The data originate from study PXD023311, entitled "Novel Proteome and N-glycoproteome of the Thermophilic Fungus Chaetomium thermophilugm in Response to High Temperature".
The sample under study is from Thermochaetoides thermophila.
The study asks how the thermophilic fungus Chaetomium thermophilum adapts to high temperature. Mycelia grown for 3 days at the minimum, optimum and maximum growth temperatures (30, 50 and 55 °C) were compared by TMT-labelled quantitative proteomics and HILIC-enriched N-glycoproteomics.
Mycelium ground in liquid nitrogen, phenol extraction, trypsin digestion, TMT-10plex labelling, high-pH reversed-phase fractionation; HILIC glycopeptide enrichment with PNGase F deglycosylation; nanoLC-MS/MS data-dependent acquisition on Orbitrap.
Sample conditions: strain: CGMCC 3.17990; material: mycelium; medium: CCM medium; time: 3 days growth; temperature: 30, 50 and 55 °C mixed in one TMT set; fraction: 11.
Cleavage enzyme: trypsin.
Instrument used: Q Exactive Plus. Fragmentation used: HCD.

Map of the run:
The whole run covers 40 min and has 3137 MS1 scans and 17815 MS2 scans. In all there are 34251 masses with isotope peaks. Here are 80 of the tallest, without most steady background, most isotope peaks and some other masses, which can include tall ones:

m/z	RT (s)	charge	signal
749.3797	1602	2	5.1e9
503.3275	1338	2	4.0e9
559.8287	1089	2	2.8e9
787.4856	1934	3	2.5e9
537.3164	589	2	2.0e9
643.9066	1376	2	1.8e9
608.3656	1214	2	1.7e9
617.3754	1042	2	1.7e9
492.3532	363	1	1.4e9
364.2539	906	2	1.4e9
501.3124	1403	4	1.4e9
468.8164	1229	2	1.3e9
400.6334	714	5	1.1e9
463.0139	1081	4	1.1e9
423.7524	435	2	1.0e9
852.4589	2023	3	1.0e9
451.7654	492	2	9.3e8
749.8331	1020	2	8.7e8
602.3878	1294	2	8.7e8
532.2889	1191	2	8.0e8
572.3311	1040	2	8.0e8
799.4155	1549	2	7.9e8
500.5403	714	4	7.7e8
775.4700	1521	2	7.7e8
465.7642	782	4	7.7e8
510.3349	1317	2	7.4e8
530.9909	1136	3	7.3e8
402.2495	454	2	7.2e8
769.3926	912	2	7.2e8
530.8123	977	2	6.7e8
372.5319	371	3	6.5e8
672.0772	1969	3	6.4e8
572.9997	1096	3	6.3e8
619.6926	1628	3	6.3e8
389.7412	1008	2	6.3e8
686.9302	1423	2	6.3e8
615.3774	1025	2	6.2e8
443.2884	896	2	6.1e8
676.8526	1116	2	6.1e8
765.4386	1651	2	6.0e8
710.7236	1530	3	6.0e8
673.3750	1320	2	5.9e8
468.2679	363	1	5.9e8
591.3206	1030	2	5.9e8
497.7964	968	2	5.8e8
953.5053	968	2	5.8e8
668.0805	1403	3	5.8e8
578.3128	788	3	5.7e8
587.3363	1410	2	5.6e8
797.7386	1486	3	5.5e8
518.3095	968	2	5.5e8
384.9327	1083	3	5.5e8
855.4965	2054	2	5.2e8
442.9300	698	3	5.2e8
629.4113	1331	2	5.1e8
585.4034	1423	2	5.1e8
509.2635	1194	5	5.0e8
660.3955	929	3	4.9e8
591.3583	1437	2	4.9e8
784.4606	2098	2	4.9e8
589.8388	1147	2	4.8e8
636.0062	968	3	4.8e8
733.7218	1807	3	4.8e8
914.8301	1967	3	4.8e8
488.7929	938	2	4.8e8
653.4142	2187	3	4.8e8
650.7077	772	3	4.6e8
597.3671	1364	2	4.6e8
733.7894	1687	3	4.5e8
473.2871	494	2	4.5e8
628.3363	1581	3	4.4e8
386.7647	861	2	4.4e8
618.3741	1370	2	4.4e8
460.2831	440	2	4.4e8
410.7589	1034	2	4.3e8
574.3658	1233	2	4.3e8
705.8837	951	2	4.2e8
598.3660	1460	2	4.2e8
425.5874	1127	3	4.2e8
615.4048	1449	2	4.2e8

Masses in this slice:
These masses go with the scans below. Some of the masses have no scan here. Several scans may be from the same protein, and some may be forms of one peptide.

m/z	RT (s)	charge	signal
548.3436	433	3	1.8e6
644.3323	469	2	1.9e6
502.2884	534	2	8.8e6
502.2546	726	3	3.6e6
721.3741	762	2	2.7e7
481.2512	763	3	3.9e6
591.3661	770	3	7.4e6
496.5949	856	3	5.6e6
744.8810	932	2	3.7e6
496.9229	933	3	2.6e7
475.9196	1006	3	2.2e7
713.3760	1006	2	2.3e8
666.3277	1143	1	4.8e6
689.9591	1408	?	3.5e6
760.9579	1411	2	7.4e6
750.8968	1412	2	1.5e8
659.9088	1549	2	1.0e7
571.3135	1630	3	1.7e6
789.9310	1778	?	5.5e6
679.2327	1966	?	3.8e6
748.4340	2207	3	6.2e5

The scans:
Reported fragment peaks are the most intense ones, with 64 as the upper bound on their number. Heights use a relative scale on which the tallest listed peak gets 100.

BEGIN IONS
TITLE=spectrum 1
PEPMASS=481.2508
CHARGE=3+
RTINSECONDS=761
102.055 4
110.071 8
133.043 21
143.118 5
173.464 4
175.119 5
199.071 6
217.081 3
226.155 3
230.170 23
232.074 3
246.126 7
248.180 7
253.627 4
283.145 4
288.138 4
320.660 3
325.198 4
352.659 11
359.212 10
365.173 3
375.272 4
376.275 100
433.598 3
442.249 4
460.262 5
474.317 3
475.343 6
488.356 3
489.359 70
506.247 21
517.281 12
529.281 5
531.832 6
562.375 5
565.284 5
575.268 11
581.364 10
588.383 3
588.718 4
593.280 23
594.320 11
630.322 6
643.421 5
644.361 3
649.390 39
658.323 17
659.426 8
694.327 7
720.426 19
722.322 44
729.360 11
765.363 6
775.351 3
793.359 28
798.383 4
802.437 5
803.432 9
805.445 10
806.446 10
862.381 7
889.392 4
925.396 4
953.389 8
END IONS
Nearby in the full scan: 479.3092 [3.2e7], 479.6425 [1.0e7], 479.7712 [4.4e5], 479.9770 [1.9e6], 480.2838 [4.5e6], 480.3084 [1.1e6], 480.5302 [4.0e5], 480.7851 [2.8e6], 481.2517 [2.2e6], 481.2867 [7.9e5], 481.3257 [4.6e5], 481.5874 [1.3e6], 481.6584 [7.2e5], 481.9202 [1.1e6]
Call: (+229.16)-EM(+15.99)SEAC(+57.02)LK(+229.16) - 99%
Protein: Pyruvate kinase (CTHT_0017880, G0S2N6, Chaetomium thermophilum)
Ion assignments:
| m/z | ion |
|---|---|
| 102.055 | immonium E |
| 133.043 | immonium C(cam) |
| 199.071 | int(SE-H2O) |
| 217.081 | int(SE) |
| 230.170 | cleaved tag |
| 232.074 | int(AC(+57.02)) |
| 325.198 | y(3)²⁺ |
| 359.212 | b(1) |
| 376.275 | y(1) |
| 442.249 | b(2)-CH4SO |
| 489.359 | y(2) |
| 506.247 | b(2) |
| 529.281 | b(3)-CH4SO |
| 565.284 | a(3) |
| 575.268 | b(3)-H2O |
| 593.280 | b(3) |
| 649.390 | y(3) |
| 658.323 | b(4)-CH4SO |
| 694.327 | a(4) |
| 720.426 | y(4) |
| 722.322 | b(4) |
| 729.360 | b(5)-CH4SO |
| 765.363 | a(5) |
| 775.351 | b(5)-H2O |
| 793.359 | b(5) |
| 889.392 | b(6)-CH4SO |
| 925.396 | a(6) |
| 953.389 | b(6) |

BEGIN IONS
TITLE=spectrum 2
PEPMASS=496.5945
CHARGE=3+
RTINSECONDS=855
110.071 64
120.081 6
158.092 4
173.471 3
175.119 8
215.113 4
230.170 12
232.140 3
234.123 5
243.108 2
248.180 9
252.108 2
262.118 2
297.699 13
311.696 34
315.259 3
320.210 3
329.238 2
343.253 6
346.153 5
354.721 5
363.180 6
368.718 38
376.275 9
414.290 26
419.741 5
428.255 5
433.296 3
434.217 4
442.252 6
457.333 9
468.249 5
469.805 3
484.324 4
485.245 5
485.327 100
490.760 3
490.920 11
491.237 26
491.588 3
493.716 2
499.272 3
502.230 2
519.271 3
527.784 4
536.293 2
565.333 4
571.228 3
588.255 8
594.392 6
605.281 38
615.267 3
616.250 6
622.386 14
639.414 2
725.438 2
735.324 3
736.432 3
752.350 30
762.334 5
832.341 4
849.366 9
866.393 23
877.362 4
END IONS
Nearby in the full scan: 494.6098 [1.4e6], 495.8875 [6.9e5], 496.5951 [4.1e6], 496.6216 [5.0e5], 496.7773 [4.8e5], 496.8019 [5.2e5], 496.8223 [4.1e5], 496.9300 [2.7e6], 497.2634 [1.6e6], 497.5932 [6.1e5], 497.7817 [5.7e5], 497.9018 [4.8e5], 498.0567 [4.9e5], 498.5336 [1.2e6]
Call: (+229.16)-LAAHNFNGAMGR - 99%
Protein: Succinyl-CoA:3-ketoacid-coenzyme A transferase (CTHT_0017510, G0S2K1, Chaetomium thermophilum)
Ion assignments:
| m/z | ion |
|---|---|
| 110.071 | immonium H |
| 120.081 | immonium F |
| 158.092 | y(1)-NH3 |
| 175.119 | y(1) |
| 215.113 | y(2)-NH3 |
| 230.170 | cleaved tag |
| 232.140 | y(2) |
| 234.123 | int(NF-CO) |
| 243.108 | int(NGA) |
| 252.108 | int(HN) |
| 262.118 | int(NF) |
| 311.696 | b(4)²⁺ |
| 315.259 | a(1) |
| 343.253 | b(1) |
| 346.153 | y(3)-NH3 |
| 363.180 | y(3) |
| 368.718 | b(5)²⁺ |
| 414.290 | b(2) |
| 434.217 | y(4) |
| 442.252 | b(6)²⁺ |
| 457.333 | a(3) |
| 485.327 | b(3) |
| 490.760 | b(7)-NH3²⁺ |
| 490.920 | parent-NH3³⁺ |
| 491.237 | y(5) |
| 493.716 | y(9)-NH3²⁺ |
| 499.272 | b(7)²⁺ |
| 502.230 | y(9)²⁺ |
| 519.271 | b(8)-NH3²⁺ |
| 527.784 | b(8)²⁺ |
| 588.255 | y(6)-NH3 |
| 594.392 | a(4) |
| 605.281 | y(6) |
| 622.386 | b(4) |
| 735.324 | y(7)-NH3 |
| 736.432 | b(5) |
| 752.350 | y(7) |
| 849.366 | y(8)-NH3 |
| 866.393 | y(8) |

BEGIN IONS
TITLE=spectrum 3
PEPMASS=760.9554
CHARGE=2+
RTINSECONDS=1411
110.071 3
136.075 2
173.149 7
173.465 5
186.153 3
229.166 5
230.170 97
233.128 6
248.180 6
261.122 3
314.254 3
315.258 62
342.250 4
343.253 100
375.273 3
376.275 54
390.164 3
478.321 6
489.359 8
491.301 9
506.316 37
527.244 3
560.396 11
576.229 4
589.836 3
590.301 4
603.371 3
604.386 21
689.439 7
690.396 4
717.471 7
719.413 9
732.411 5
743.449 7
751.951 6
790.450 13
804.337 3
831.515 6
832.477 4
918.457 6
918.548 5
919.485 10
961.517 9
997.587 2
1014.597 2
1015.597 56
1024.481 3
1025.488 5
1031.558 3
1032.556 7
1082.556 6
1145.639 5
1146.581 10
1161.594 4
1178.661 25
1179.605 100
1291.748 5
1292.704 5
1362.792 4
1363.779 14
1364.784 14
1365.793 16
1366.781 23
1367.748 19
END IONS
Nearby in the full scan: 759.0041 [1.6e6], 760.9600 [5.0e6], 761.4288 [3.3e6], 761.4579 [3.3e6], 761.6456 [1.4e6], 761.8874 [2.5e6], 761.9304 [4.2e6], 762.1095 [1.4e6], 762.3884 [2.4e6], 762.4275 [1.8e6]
Call: (+229.16)-IYPSAAEALK(+229.16) - 99%
Protein: Succinyl-CoA:3-ketoacid-coenzyme A transferase (CTHT_0017510, G0S2K1, Chaetomium thermophilum)
Ion assignments:
| m/z | ion |
|---|---|
| 136.075 | immonium Y |
| 230.170 | cleaved tag |
| 233.128 | int(YP-CO) |
| 261.122 | int(YP) |
| 315.258 | a(1) |
| 343.253 | b(1) |
| 376.275 | y(1) |
| 478.321 | a(2) |
| 489.359 | y(2) |
| 506.316 | b(2) |
| 527.244 | int(PSAAEA) |
| 560.396 | y(3) |
| 589.836 | y(9)²⁺ |
| 603.371 | b(3) |
| 689.439 | y(4) |
| 690.396 | b(4) |
| 743.449 | y(5)-NH3 |
| 751.951 | parent-H2O²⁺ |
| 831.515 | y(6) |
| 832.477 | b(6) |
| 918.548 | y(7) |
| 961.517 | b(7) |
| 997.587 | y(8)-H2O |
| 1015.597 | y(8) |
| 1032.556 | b(8) |
| 1145.639 | b(9) |
| 1178.661 | y(9) |
Likely also present: (+229.16)-IPYEADLDK(+229.16) (2+, m/z 761.43): y(2) 491.301, y(3) 604.386, y(4) 719.413, b(4) 732.411, y(5) 790.450, b(7) 1031.558, y(7) 1082.556, b(8) 1146.581, y(8) 1179.605

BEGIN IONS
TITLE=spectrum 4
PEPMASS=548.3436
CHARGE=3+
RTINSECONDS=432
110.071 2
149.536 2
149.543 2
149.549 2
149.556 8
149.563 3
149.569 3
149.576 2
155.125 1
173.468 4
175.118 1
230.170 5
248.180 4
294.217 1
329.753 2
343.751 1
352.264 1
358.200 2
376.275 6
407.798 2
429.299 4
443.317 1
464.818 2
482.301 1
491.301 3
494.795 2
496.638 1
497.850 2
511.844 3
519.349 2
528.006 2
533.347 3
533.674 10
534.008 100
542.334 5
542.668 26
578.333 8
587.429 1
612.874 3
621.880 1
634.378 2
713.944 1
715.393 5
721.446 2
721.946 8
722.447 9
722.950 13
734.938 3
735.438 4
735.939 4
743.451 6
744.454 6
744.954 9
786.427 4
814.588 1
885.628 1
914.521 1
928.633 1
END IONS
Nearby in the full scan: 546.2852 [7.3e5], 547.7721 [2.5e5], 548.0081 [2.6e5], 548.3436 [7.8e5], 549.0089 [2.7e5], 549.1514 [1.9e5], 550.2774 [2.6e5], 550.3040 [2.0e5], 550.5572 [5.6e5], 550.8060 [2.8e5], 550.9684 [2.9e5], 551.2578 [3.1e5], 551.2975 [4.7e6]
Call: no peptide assigned

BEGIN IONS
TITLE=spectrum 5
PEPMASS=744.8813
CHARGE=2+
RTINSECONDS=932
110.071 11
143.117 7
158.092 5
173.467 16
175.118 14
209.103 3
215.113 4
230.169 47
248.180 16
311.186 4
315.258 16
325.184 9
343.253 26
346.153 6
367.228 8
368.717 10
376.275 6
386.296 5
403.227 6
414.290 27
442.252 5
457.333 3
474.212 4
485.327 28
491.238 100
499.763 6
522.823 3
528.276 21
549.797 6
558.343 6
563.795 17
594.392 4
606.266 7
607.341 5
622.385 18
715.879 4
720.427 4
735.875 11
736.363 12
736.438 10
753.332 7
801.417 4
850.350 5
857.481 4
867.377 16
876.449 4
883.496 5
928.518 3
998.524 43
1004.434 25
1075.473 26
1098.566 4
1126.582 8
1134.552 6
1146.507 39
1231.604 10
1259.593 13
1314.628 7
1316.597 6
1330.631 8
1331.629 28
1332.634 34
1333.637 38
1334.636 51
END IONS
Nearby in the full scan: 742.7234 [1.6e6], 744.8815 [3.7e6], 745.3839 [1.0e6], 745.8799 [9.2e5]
Against scan 2, the neutral mass is about 0.99 Da heavier. The peaks in common include scan 2's b(1), b(2), b(3), b(4), b(6)²⁺, y(1) and y(5). Shifted by that mass, divided by the ion's charge: that scan's b(7)²⁺ to 499.763, b(8)²⁺ to 528.276, y(6) to 606.266, y(7) to 753.332, y(8) to 867.377.
Call: (+229.16)-LAAHNFN(+0.98)GAMGR - 99%
Protein: Succinyl-CoA:3-ketoacid-coenzyme A transferase (CTHT_0017510, G0S2K1, Chaetomium thermophilum)
Ion assignments:
| m/z | ion |
|---|---|
| 110.071 | immonium H |
| 158.092 | y(1)-NH3 |
| 175.118 | y(1) |
| 209.103 | int(AH) |
| 215.113 | y(2)-NH3 |
| 230.169 | cleaved tag |
| 315.258 | a(1) |
| 343.253 | b(1) |
| 346.153 | y(3)-NH3 |
| 386.296 | a(2) |
| 414.290 | b(2) |
| 442.252 | b(6)²⁺ |
| 457.333 | a(3) |
| 474.212 | y(5)-NH3 |
| 485.327 | b(3) |
| 491.238 | y(5) |
| 499.763 | b(7)²⁺ |
| 528.276 | b(8)²⁺ |
| 563.795 | b(9)²⁺ |
| 594.392 | a(4) |
| 606.266 | y(6) |
| 622.385 | b(4) |
| 735.875 | parent-H2O²⁺ |
| 736.363 | parent-NH3²⁺ |
| 753.332 | y(7) |
| 850.350 | y(8)-NH3 |
| 867.377 | y(8) |
| 883.496 | b(6) |
| 998.524 | b(7) |
| 1004.434 | y(9) |
| 1075.473 | y(10) |
| 1126.582 | b(9) |
| 1146.507 | y(11) |

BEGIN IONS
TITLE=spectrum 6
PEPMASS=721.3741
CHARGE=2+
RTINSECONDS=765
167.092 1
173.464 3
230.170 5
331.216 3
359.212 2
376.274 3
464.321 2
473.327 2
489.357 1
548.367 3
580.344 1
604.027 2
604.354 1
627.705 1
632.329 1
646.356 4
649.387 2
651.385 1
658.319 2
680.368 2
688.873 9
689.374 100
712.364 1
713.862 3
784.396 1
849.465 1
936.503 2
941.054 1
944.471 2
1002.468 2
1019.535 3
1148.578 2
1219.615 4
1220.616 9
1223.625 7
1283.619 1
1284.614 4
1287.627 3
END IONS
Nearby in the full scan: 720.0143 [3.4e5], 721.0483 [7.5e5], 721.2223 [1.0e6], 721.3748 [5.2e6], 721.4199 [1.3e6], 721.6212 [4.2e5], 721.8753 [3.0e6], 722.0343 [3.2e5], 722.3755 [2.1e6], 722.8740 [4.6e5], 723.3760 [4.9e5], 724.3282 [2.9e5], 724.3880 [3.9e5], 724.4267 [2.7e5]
Same neutral mass as scan 1, in a different charge state and at about the same time. The peaks in common include scan 1's b(1), y(1), y(2) and y(3).
Call: (+229.16)-EM(+15.99)SEAC(+57.02)LK(+229.16) - 90%
Protein: Pyruvate kinase (CTHT_0017880, G0S2N6, Chaetomium thermophilum)
Ion assignments:
| m/z | ion |
|---|---|
| 230.170 | cleaved tag |
| 331.216 | a(1) |
| 359.212 | b(1) |
| 376.274 | y(1) |
| 489.357 | y(2) |
| 649.387 | y(3) |
| 658.319 | b(4)-CH4SO |
| 689.374 | parent-CH4SO²⁺ |
| 712.364 | parent-H2O²⁺ |
| 849.465 | y(5) |
| 936.503 | y(6) |
| 1002.468 | b(7)-CH4SO |
| 1019.535 | y(7)-CH4SO |

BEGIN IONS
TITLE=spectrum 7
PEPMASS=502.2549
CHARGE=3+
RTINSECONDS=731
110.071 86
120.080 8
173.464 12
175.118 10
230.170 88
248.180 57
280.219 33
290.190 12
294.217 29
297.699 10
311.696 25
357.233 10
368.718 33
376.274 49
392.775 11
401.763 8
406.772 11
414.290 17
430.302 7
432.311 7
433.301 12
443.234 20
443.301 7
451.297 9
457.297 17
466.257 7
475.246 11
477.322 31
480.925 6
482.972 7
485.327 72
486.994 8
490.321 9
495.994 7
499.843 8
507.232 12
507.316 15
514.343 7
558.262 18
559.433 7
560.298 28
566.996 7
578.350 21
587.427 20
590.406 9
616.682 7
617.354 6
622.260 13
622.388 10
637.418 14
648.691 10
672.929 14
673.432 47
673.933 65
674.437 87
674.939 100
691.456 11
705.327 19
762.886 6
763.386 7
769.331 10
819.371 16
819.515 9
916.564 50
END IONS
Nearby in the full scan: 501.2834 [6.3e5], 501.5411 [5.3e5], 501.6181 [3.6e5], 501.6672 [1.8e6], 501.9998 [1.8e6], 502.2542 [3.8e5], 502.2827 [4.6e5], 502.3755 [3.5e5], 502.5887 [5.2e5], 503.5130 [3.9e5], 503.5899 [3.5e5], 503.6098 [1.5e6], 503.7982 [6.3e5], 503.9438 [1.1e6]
Against scan 5, this peptide measures about 15.99 Da heavier. Recurring here: scan 5's b(2), b(3), b(4) and y(1). Moved by the same mass: that scan's y(5) to 507.232, y(6) to 622.260, y(7) to 769.331.
Call: (+229.16)-LAAHNFN(+0.98)GAM(+15.99)GR - 98%
Protein: Succinyl-CoA:3-ketoacid-coenzyme A transferase (CTHT_0017510, G0S2K1, Chaetomium thermophilum)
Ion assignments:
| m/z | ion |
|---|---|
| 110.071 | immonium H |
| 120.080 | immonium F |
| 175.118 | y(1) |
| 230.170 | cleaved tag |
| 311.696 | b(4)²⁺ |
| 368.718 | b(5)²⁺ |
| 414.290 | b(2) |
| 443.234 | y(5)-CH4SO |
| 480.925 | parent-CH4SO³⁺ |
| 485.327 | b(3) |
| 507.232 | y(5) |
| 558.262 | y(6)-CH4SO |
| 622.260 | y(6) |
| 622.388 | b(4) |
| 705.327 | y(7)-CH4SO |
| 769.331 | y(7) |
| 819.371 | y(8)-CH4SO |

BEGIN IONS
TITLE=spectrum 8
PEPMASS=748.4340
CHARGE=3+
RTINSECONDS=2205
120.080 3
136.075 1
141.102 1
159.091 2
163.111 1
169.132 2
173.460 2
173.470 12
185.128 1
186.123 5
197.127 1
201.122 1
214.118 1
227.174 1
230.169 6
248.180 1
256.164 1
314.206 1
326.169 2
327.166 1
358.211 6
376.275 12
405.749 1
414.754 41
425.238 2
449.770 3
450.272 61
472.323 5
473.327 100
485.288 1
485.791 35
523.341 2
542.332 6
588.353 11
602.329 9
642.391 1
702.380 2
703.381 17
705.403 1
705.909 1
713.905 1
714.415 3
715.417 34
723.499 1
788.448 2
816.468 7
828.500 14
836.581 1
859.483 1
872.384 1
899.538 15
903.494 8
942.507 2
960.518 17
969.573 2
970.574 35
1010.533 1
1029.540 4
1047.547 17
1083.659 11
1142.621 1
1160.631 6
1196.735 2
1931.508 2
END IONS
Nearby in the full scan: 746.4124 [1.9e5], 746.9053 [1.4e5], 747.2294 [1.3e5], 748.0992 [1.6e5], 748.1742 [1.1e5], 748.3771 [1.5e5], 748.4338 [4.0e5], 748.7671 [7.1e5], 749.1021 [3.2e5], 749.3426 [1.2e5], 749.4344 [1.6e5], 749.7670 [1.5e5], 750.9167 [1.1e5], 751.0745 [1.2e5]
Call: (+229.16)-ATAEILAALLSGSIDDPK(+229.16) - 99%
Protein: Putative proteasome activator protein (CTHT_0041780, G0SAC4, Chaetomium thermophilum)
Ion assignments:
| m/z | ion |
|---|---|
| 185.128 | int(LA) |
| 201.122 | int(LS) |
| 227.174 | int(IL) |
| 230.169 | cleaved tag |
| 256.164 | int(LAA) |
| 314.206 | int(LLS) |
| 376.275 | y(1) |
| 473.327 | y(2) |
| 588.353 | y(3) |
| 602.329 | b(4) |
| 703.381 | y(4) |
| 715.417 | b(5) |
| 816.468 | y(5) |
| 828.500 | b(6) |
| 899.538 | b(7) |
| 903.494 | y(6) |
| 942.507 | y(7)-H2O |
| 960.518 | y(7) |
| 970.574 | b(8) |
| 1029.540 | y(8)-H2O |
| 1047.547 | y(8) |
| 1083.659 | b(9) |
| 1142.621 | y(9)-H2O |
| 1160.631 | y(9) |
| 1196.735 | b(10) |

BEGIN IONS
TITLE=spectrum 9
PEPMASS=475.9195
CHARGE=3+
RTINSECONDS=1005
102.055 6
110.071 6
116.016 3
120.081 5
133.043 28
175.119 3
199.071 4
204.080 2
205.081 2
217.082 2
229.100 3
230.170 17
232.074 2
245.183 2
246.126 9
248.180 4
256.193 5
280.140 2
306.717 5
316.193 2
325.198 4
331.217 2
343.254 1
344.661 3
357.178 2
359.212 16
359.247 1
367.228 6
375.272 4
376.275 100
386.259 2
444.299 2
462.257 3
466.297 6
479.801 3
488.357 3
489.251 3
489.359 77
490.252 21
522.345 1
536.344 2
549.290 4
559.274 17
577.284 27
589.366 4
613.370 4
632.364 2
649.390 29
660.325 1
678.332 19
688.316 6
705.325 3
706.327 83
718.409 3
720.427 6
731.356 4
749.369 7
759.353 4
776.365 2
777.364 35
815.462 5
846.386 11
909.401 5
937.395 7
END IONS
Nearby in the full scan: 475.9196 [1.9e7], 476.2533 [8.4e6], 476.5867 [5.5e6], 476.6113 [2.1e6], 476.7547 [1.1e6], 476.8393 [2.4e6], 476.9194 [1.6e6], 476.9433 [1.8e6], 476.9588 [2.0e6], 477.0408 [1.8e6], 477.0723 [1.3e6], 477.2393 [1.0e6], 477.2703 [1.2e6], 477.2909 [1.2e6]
Relative to scan 1, this peptide measures about 15.99 Da lighter. The peaks in common include that scan's b(1), y(1), y(2), y(3), y(3)²⁺ and y(4). Shifted by that mass: that scan's b(2) to 490.252, b(3) to 577.284, b(4) to 706.327, b(5) to 777.364, b(6) to 937.395.
Call: (+229.16)-EMSEAC(+57.02)LK(+229.16) - 99%
Protein: Pyruvate kinase (CTHT_0017880, G0S2N6, Chaetomium thermophilum)
Ion assignments:
| m/z | ion |
|---|---|
| 102.055 | immonium E |
| 133.043 | immonium C(cam) |
| 199.071 | int(SE-H2O) |
| 204.080 | int(AC(+57.02)-CO) |
| 217.082 | int(SE) |
| 230.170 | cleaved tag |
| 232.074 | int(AC(+57.02)) |
| 245.183 | y(2)²⁺ |
| 325.198 | y(3)²⁺ |
| 331.217 | a(1) |
| 359.212 | b(1) |
| 359.247 | y(1)-NH3 |
| 376.275 | y(1) |
| 462.257 | a(2) |
| 489.359 | y(2) |
| 490.252 | b(2) |
| 549.290 | a(3) |
| 559.274 | b(3)-H2O |
| 577.284 | b(3) |
| 632.364 | y(3)-NH3 |
| 649.390 | y(3) |
| 678.332 | a(4) |
| 688.316 | b(4)-H2O |
| 706.327 | b(4) |
| 720.427 | y(4) |
| 749.369 | a(5) |
| 759.353 | b(5)-H2O |
| 777.364 | b(5) |
| 909.401 | a(6) |
| 937.395 | b(6) |

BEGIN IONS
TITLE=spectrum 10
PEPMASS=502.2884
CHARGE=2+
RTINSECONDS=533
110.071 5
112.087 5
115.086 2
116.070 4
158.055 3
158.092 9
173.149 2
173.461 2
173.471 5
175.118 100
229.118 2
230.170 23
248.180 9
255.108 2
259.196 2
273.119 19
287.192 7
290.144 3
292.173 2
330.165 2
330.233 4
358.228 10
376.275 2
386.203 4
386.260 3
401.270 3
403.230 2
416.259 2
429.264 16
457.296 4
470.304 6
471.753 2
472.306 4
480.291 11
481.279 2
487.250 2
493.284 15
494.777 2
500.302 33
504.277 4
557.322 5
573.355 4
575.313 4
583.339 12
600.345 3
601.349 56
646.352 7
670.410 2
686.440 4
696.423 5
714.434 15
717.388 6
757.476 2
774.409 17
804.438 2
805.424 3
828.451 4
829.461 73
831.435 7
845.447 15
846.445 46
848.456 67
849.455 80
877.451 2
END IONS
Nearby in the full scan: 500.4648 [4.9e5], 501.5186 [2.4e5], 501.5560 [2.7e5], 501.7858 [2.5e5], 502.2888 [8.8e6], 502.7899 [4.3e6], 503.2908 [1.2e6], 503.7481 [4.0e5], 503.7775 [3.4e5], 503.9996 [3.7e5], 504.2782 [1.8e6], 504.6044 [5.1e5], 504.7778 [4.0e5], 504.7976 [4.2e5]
Call: (+229.16)-GAAATIDR - 99%
Protein: Fatty acid desaturase domain-containing protein (CTHT_0000240, G0RXS7, Chaetomium thermophilum)
Ion assignments:
| m/z | ion |
|---|---|
| 112.087 | immonium R-NH3 |
| 158.092 | y(1)-NH3 |
| 175.118 | y(1) |
| 229.118 | int(ID) |
| 230.170 | cleaved tag |
| 259.196 | a(1) |
| 273.119 | y(2)-NH3 |
| 287.192 | b(1) |
| 290.144 | y(2) |
| 330.165 | int(TID) |
| 330.233 | a(2) |
| 358.228 | b(2) |
| 386.203 | y(3)-NH3 |
| 401.270 | a(3) |
| 403.230 | y(3) |
| 429.264 | b(3) |
| 472.306 | a(4) |
| 487.250 | y(4)-NH3 |
| 493.284 | parent-H2O²⁺ |
| 500.302 | b(4) |
| 504.277 | y(4) |
| 573.355 | a(5) |
| 575.313 | y(5) |
| 583.339 | b(5)-H2O |
| 601.349 | b(5) |
| 646.352 | y(6) |
| 686.440 | a(6) |
| 696.423 | b(6)-H2O |
| 714.434 | b(6) |
| 717.388 | y(7) |
| 829.461 | b(7) |

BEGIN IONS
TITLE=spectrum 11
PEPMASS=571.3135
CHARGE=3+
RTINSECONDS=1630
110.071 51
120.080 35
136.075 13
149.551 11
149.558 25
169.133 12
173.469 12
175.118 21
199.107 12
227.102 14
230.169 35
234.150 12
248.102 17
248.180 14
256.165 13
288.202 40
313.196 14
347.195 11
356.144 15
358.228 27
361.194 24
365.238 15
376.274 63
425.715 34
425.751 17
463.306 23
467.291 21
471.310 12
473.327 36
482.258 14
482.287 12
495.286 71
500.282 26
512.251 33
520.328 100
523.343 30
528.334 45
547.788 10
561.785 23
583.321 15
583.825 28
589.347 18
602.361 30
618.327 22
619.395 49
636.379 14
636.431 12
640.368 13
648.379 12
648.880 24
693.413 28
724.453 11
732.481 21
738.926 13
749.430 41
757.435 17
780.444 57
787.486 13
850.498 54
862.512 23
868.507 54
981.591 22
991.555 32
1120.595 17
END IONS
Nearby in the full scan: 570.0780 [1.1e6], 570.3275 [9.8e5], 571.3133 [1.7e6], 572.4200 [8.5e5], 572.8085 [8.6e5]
Call: (+229.16)-QHPEELFNLLSR - 99%
Protein: TATA-binding protein-associated factor mot1 (CTHT_0026210, G0S6C0, Chaetomium thermophilum)
Ion assignments:
| m/z | ion |
|---|---|
| 110.071 | immonium H |
| 120.080 | immonium F |
| 175.118 | y(1) |
| 230.169 | cleaved tag |
| 356.144 | int(PEE) |
| 358.228 | b(1) |
| 361.194 | b(4)²⁺ |
| 425.715 | b(5)²⁺ |
| 467.291 | a(2) |
| 482.258 | b(6)²⁺ |
| 495.286 | b(2) |
| 602.361 | y(5) |
| 749.430 | y(6) |
| 862.512 | y(7) |
| 991.555 | y(8) |
| 1120.595 | y(9) |

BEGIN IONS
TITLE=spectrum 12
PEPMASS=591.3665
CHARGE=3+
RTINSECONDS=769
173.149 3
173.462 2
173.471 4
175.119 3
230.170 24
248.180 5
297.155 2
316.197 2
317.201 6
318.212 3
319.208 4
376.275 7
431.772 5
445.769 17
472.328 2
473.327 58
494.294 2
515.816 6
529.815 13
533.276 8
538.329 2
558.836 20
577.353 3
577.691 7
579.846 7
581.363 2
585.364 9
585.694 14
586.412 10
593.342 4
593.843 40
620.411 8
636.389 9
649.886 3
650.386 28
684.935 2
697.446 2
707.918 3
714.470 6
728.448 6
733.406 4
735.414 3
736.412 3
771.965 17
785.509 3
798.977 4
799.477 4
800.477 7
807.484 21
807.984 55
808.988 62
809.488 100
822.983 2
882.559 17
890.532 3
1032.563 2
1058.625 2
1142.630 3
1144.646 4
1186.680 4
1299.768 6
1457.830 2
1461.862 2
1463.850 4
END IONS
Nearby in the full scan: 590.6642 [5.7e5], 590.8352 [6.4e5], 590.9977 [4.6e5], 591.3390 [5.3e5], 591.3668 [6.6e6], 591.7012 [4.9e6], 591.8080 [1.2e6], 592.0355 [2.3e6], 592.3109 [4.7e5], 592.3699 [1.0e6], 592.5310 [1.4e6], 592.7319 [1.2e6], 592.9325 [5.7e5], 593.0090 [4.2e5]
Call: (+229.16)-SSEK(+229.16)PAQLPK(+229.16) - 99%
Protein: 3-keto-steroid reductase (CTHT_0040790, G0SA28, Chaetomium thermophilum)
Ion assignments:
| m/z | ion |
|---|---|
| 230.170 | cleaved tag |
| 297.155 | int(PAQ) |
| 317.201 | b(1) |
| 376.275 | y(1) |
| 445.769 | b(4)²⁺ |
| 473.327 | y(2) |
| 494.294 | b(5)²⁺ |
| 529.815 | b(6)²⁺ |
| 533.276 | b(3) |
| 585.364 | parent-H2O³⁺ |
| 585.694 | parent-NH3³⁺ |
| 586.412 | y(3) |
| 593.843 | b(7)²⁺ |
| 620.411 | y(7)²⁺ |
| 650.386 | b(8)²⁺ |
| 684.935 | y(8)²⁺ |
| 697.446 | y(4)-NH3 |
| 714.470 | y(4) |
| 728.448 | y(9)²⁺ |
| 785.509 | y(5) |
| 882.559 | y(6) |
| 890.532 | b(4) |
| 1058.625 | b(6) |
| 1186.680 | b(7) |
| 1299.768 | b(8) |

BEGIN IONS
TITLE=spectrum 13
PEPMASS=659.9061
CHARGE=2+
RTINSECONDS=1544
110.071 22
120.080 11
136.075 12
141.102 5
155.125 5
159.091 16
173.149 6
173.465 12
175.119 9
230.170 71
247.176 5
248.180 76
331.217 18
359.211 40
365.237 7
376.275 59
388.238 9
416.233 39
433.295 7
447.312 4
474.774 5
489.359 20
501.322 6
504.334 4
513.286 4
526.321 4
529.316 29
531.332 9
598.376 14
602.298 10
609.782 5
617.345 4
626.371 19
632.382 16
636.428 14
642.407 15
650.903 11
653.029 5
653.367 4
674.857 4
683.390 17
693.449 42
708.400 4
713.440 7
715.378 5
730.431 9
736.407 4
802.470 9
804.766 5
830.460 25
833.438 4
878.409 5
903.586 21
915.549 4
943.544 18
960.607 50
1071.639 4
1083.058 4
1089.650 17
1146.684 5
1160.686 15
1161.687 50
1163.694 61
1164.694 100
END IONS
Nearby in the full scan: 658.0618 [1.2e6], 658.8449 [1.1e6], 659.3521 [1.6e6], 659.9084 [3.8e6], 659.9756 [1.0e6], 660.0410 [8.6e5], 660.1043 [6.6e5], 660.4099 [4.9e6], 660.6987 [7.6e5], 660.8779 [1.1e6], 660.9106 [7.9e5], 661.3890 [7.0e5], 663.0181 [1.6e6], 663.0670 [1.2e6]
Call: (+229.16)-EGPIGFIK(+229.16) - 99%
Protein: Fatty acid desaturase domain-containing protein (CTHT_0000240, G0RXS7, Chaetomium thermophilum)
Ion assignments:
| m/z | ion |
|---|---|
| 120.080 | immonium F |
| 230.170 | cleaved tag |
| 331.217 | a(1) |
| 359.211 | b(1) |
| 376.275 | y(1) |
| 388.238 | a(2) |
| 416.233 | b(2) |
| 489.359 | y(2) |
| 513.286 | b(3) |
| 598.376 | a(4) |
| 626.371 | b(4) |
| 636.428 | y(3) |
| 650.903 | parent-H2O²⁺ |
| 683.390 | b(5) |
| 693.449 | y(4) |
| 802.470 | a(6) |
| 830.460 | b(6) |
| 903.586 | y(6) |
| 915.549 | a(7) |
| 943.544 | b(7) |
| 960.607 | y(7) |

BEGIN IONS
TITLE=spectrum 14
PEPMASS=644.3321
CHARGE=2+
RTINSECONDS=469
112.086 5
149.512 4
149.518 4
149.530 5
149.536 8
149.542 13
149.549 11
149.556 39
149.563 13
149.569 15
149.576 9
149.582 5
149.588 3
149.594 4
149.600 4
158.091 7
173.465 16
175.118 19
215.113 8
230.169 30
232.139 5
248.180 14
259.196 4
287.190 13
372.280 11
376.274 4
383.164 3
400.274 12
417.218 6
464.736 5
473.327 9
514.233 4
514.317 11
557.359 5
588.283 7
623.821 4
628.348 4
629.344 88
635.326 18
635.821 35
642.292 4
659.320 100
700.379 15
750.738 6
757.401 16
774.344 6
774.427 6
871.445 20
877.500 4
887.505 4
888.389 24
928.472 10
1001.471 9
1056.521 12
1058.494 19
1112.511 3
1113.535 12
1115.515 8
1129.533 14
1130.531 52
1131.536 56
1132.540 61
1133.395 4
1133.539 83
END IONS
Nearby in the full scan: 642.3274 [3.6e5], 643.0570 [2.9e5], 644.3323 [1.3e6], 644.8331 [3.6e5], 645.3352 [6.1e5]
Call: (+229.16)-GINDAGNGQGR - 99%
Protein: Ribosomal protein s17 (CTHT_0013920, G0S1K4, Chaetomium thermophilum)
Ion assignments:
| m/z | ion |
|---|---|
| 112.086 | immonium R-NH3 |
| 158.091 | y(1)-NH3 |
| 175.118 | y(1) |
| 215.113 | y(2)-NH3 |
| 230.169 | cleaved tag |
| 232.139 | y(2) |
| 259.196 | a(1) |
| 287.190 | b(1) |
| 372.280 | a(2) |
| 400.274 | b(2) |
| 417.218 | y(4) |
| 514.233 | y(5)-NH3 |
| 514.317 | b(3) |
| 588.283 | y(6) |
| 629.344 | b(4) |
| 635.326 | parent-H2O²⁺ |
| 635.821 | parent-NH3²⁺ |
| 642.292 | y(7)-NH3 |
| 659.320 | y(7) |
| 700.379 | b(5) |
| 757.401 | b(6) |
| 774.344 | y(8) |
| 871.445 | b(7) |
| 888.389 | y(9) |
| 928.472 | b(8) |
| 1001.471 | y(10) |
| 1056.521 | b(9) |
| 1113.535 | b(10) |

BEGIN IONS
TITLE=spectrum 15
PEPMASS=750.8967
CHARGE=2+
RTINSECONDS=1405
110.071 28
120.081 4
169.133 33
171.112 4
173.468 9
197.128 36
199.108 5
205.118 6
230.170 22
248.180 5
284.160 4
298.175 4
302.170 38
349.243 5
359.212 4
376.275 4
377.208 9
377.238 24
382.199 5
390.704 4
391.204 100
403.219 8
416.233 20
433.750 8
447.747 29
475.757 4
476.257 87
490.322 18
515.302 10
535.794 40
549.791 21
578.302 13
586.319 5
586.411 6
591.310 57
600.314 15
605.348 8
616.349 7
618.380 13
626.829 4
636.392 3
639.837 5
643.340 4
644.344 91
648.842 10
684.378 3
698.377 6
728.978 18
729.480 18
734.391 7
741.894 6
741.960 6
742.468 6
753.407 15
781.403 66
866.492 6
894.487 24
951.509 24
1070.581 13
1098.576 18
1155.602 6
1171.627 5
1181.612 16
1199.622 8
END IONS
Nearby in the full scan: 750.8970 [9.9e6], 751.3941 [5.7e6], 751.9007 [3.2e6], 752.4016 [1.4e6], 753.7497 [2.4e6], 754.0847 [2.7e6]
Call: (+229.16)-ADVEHLGFTPVS - 99%
Protein: Pyruvate kinase (CTHT_0017880, G0S2N6, Chaetomium thermophilum)
Ion assignments:
| m/z | ion |
|---|---|
| 110.071 | immonium H |
| 120.081 | immonium F |
| 169.133 | int(PV-CO) |
| 171.112 | int(LG) |
| 197.128 | int(PV) |
| 199.108 | int(TP) |
| 205.118 | y(2) |
| 230.170 | cleaved tag |
| 284.160 | y(3)-H2O |
| 298.175 | int(TPV) |
| 302.170 | y(3) |
| 403.219 | y(4) |
| 416.233 | b(2) |
| 447.747 | b(6)²⁺ |
| 476.257 | b(7)²⁺ |
| 515.302 | b(3) |
| 549.791 | b(8)²⁺ |
| 591.310 | b(9)-H2O²⁺ |
| 600.314 | b(9)²⁺ |
| 616.349 | a(4) |
| 639.837 | b(10)-H2O²⁺ |
| 644.344 | b(4) |
| 648.842 | b(10)²⁺ |
| 698.377 | b(11)²⁺ |
| 741.894 | parent-H2O²⁺ |
| 753.407 | a(5) |
| 781.403 | b(5) |
| 866.492 | a(6) |
| 894.487 | b(6) |
| 951.509 | b(7) |
| 1070.581 | a(8) |
| 1098.576 | b(8) |
| 1171.627 | a(9) |
| 1181.612 | b(9)-H2O |
| 1199.622 | b(9) |

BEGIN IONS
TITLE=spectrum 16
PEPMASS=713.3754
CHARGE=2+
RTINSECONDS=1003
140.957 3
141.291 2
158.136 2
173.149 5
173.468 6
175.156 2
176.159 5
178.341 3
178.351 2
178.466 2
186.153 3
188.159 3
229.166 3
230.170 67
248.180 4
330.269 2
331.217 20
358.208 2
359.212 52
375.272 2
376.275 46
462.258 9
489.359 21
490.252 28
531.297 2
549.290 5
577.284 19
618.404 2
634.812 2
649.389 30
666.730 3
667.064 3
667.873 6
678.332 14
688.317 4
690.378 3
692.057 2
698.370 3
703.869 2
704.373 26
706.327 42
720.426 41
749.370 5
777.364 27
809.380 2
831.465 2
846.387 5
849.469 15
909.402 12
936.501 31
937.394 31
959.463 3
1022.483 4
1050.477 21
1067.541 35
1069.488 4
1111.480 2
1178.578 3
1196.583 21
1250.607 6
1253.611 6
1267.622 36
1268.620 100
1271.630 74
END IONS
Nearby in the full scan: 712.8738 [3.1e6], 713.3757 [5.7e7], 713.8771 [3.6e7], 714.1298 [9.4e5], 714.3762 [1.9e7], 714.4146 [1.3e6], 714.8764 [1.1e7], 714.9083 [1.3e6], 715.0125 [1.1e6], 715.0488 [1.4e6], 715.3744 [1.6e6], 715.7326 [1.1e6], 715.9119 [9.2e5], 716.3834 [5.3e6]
Same neutral mass as scan 9, in a different charge state and at about the same time. Recurring here: scan 9's b(3), b(4), b(5), b(6), y(1), y(2), y(3) and y(4).
Call: (+229.16)-EMSEAC(+57.02)LK(+229.16) - 99%
Protein: Pyruvate kinase (CTHT_0017880, G0S2N6, Chaetomium thermophilum)
Ion assignments:
| m/z | ion |
|---|---|
| 230.170 | cleaved tag |
| 331.217 | a(1) |
| 359.212 | b(1) |
| 376.275 | y(1) |
| 462.258 | a(2) |
| 489.359 | y(2) |
| 490.252 | b(2) |
| 549.290 | a(3) |
| 577.284 | b(3) |
| 649.389 | y(3) |
| 678.332 | a(4) |
| 688.317 | b(4)-H2O |
| 704.373 | parent-H2O²⁺ |
| 706.327 | b(4) |
| 720.426 | y(4) |
| 749.370 | a(5) |
| 777.364 | b(5) |
| 831.465 | y(5)-H2O |
| 849.469 | y(5) |
| 909.402 | a(6) |
| 936.501 | y(6) |
| 937.394 | b(6) |
| 1022.483 | a(7) |
| 1050.477 | b(7) |
| 1067.541 | y(7) |

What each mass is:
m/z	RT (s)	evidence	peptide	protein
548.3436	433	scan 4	unknown	-
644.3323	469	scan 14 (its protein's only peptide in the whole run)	(+229.16)-GINDAGNGQGR	Ribosomal protein s17 (G0S1K4) (rests on one peptide)
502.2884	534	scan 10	(+229.16)-GAAATIDR	Fatty acid desaturase domain-containing protein (G0RXS7)
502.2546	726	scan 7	(+229.16)-LAAHNFN(+0.98)GAM(+15.99)GR	Succinyl-CoA:3-ketoacid-coenzyme A transferase (G0S2K1)
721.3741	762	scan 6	(+229.16)-EM(+15.99)SEAC(+57.02)LK(+229.16)	Pyruvate kinase (G0S2N6)
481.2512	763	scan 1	(+229.16)-EM(+15.99)SEAC(+57.02)LK(+229.16)	Pyruvate kinase (G0S2N6)
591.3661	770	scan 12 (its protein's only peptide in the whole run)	(+229.16)-SSEK(+229.16)PAQLPK(+229.16)	3-keto-steroid reductase (G0SA28) (rests on one peptide)
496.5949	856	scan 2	(+229.16)-LAAHNFNGAMGR	Succinyl-CoA:3-ketoacid-coenzyme A transferase (G0S2K1)
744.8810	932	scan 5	(+229.16)-LAAHNFN(+0.98)GAMGR	Succinyl-CoA:3-ketoacid-coenzyme A transferase (G0S2K1)
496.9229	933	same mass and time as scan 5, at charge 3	(+229.16)-LAAHNFN(+0.98)GAMGR	Succinyl-CoA:3-ketoacid-coenzyme A transferase (G0S2K1)
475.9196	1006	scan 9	(+229.16)-EMSEAC(+57.02)LK(+229.16)	Pyruvate kinase (G0S2N6)
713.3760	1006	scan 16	(+229.16)-EMSEAC(+57.02)LK(+229.16)	Pyruvate kinase (G0S2N6)
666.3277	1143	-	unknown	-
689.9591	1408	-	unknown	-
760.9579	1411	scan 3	(+229.16)-IYPSAAEALK(+229.16)	Succinyl-CoA:3-ketoacid-coenzyme A transferase (G0S2K1)
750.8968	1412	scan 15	(+229.16)-ADVEHLGFTPVS	Pyruvate kinase (G0S2N6)
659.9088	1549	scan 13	(+229.16)-EGPIGFIK(+229.16)	Fatty acid desaturase domain-containing protein (G0RXS7)
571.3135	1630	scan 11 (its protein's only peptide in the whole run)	(+229.16)-QHPEELFNLLSR	TATA-binding protein-associated factor mot1 (G0S6C0) (rests on one peptide)
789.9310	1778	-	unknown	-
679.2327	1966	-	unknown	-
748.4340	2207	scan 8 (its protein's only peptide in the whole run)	(+229.16)-ATAEILAALLSGSIDDPK(+229.16)	Putative proteasome activator protein (G0SAC4) (rests on one peptide)

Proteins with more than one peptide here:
- Scans 1, 6, 9, 15 and 16: 2 peptides of Pyruvate kinase (CTHT_0017880, G0S2N6, Chaetomium thermophilum). These scans cover residues 360-367 and 517-528 of its 528 residues.
- Scans 2, 3, 5 and 7: 2 peptides of Succinyl-CoA:3-ketoacid-coenzyme A transferase (CTHT_0017510, G0S2K1, Chaetomium thermophilum). These scans cover residues 41-50 and 225-236 of its 523 residues.
- Scans 10 and 13: 2 peptides of Fatty acid desaturase domain-containing protein (CTHT_0000240, G0RXS7, Chaetomium thermophilum). These scans cover residues 364-371 and 423-430 of its 477 residues.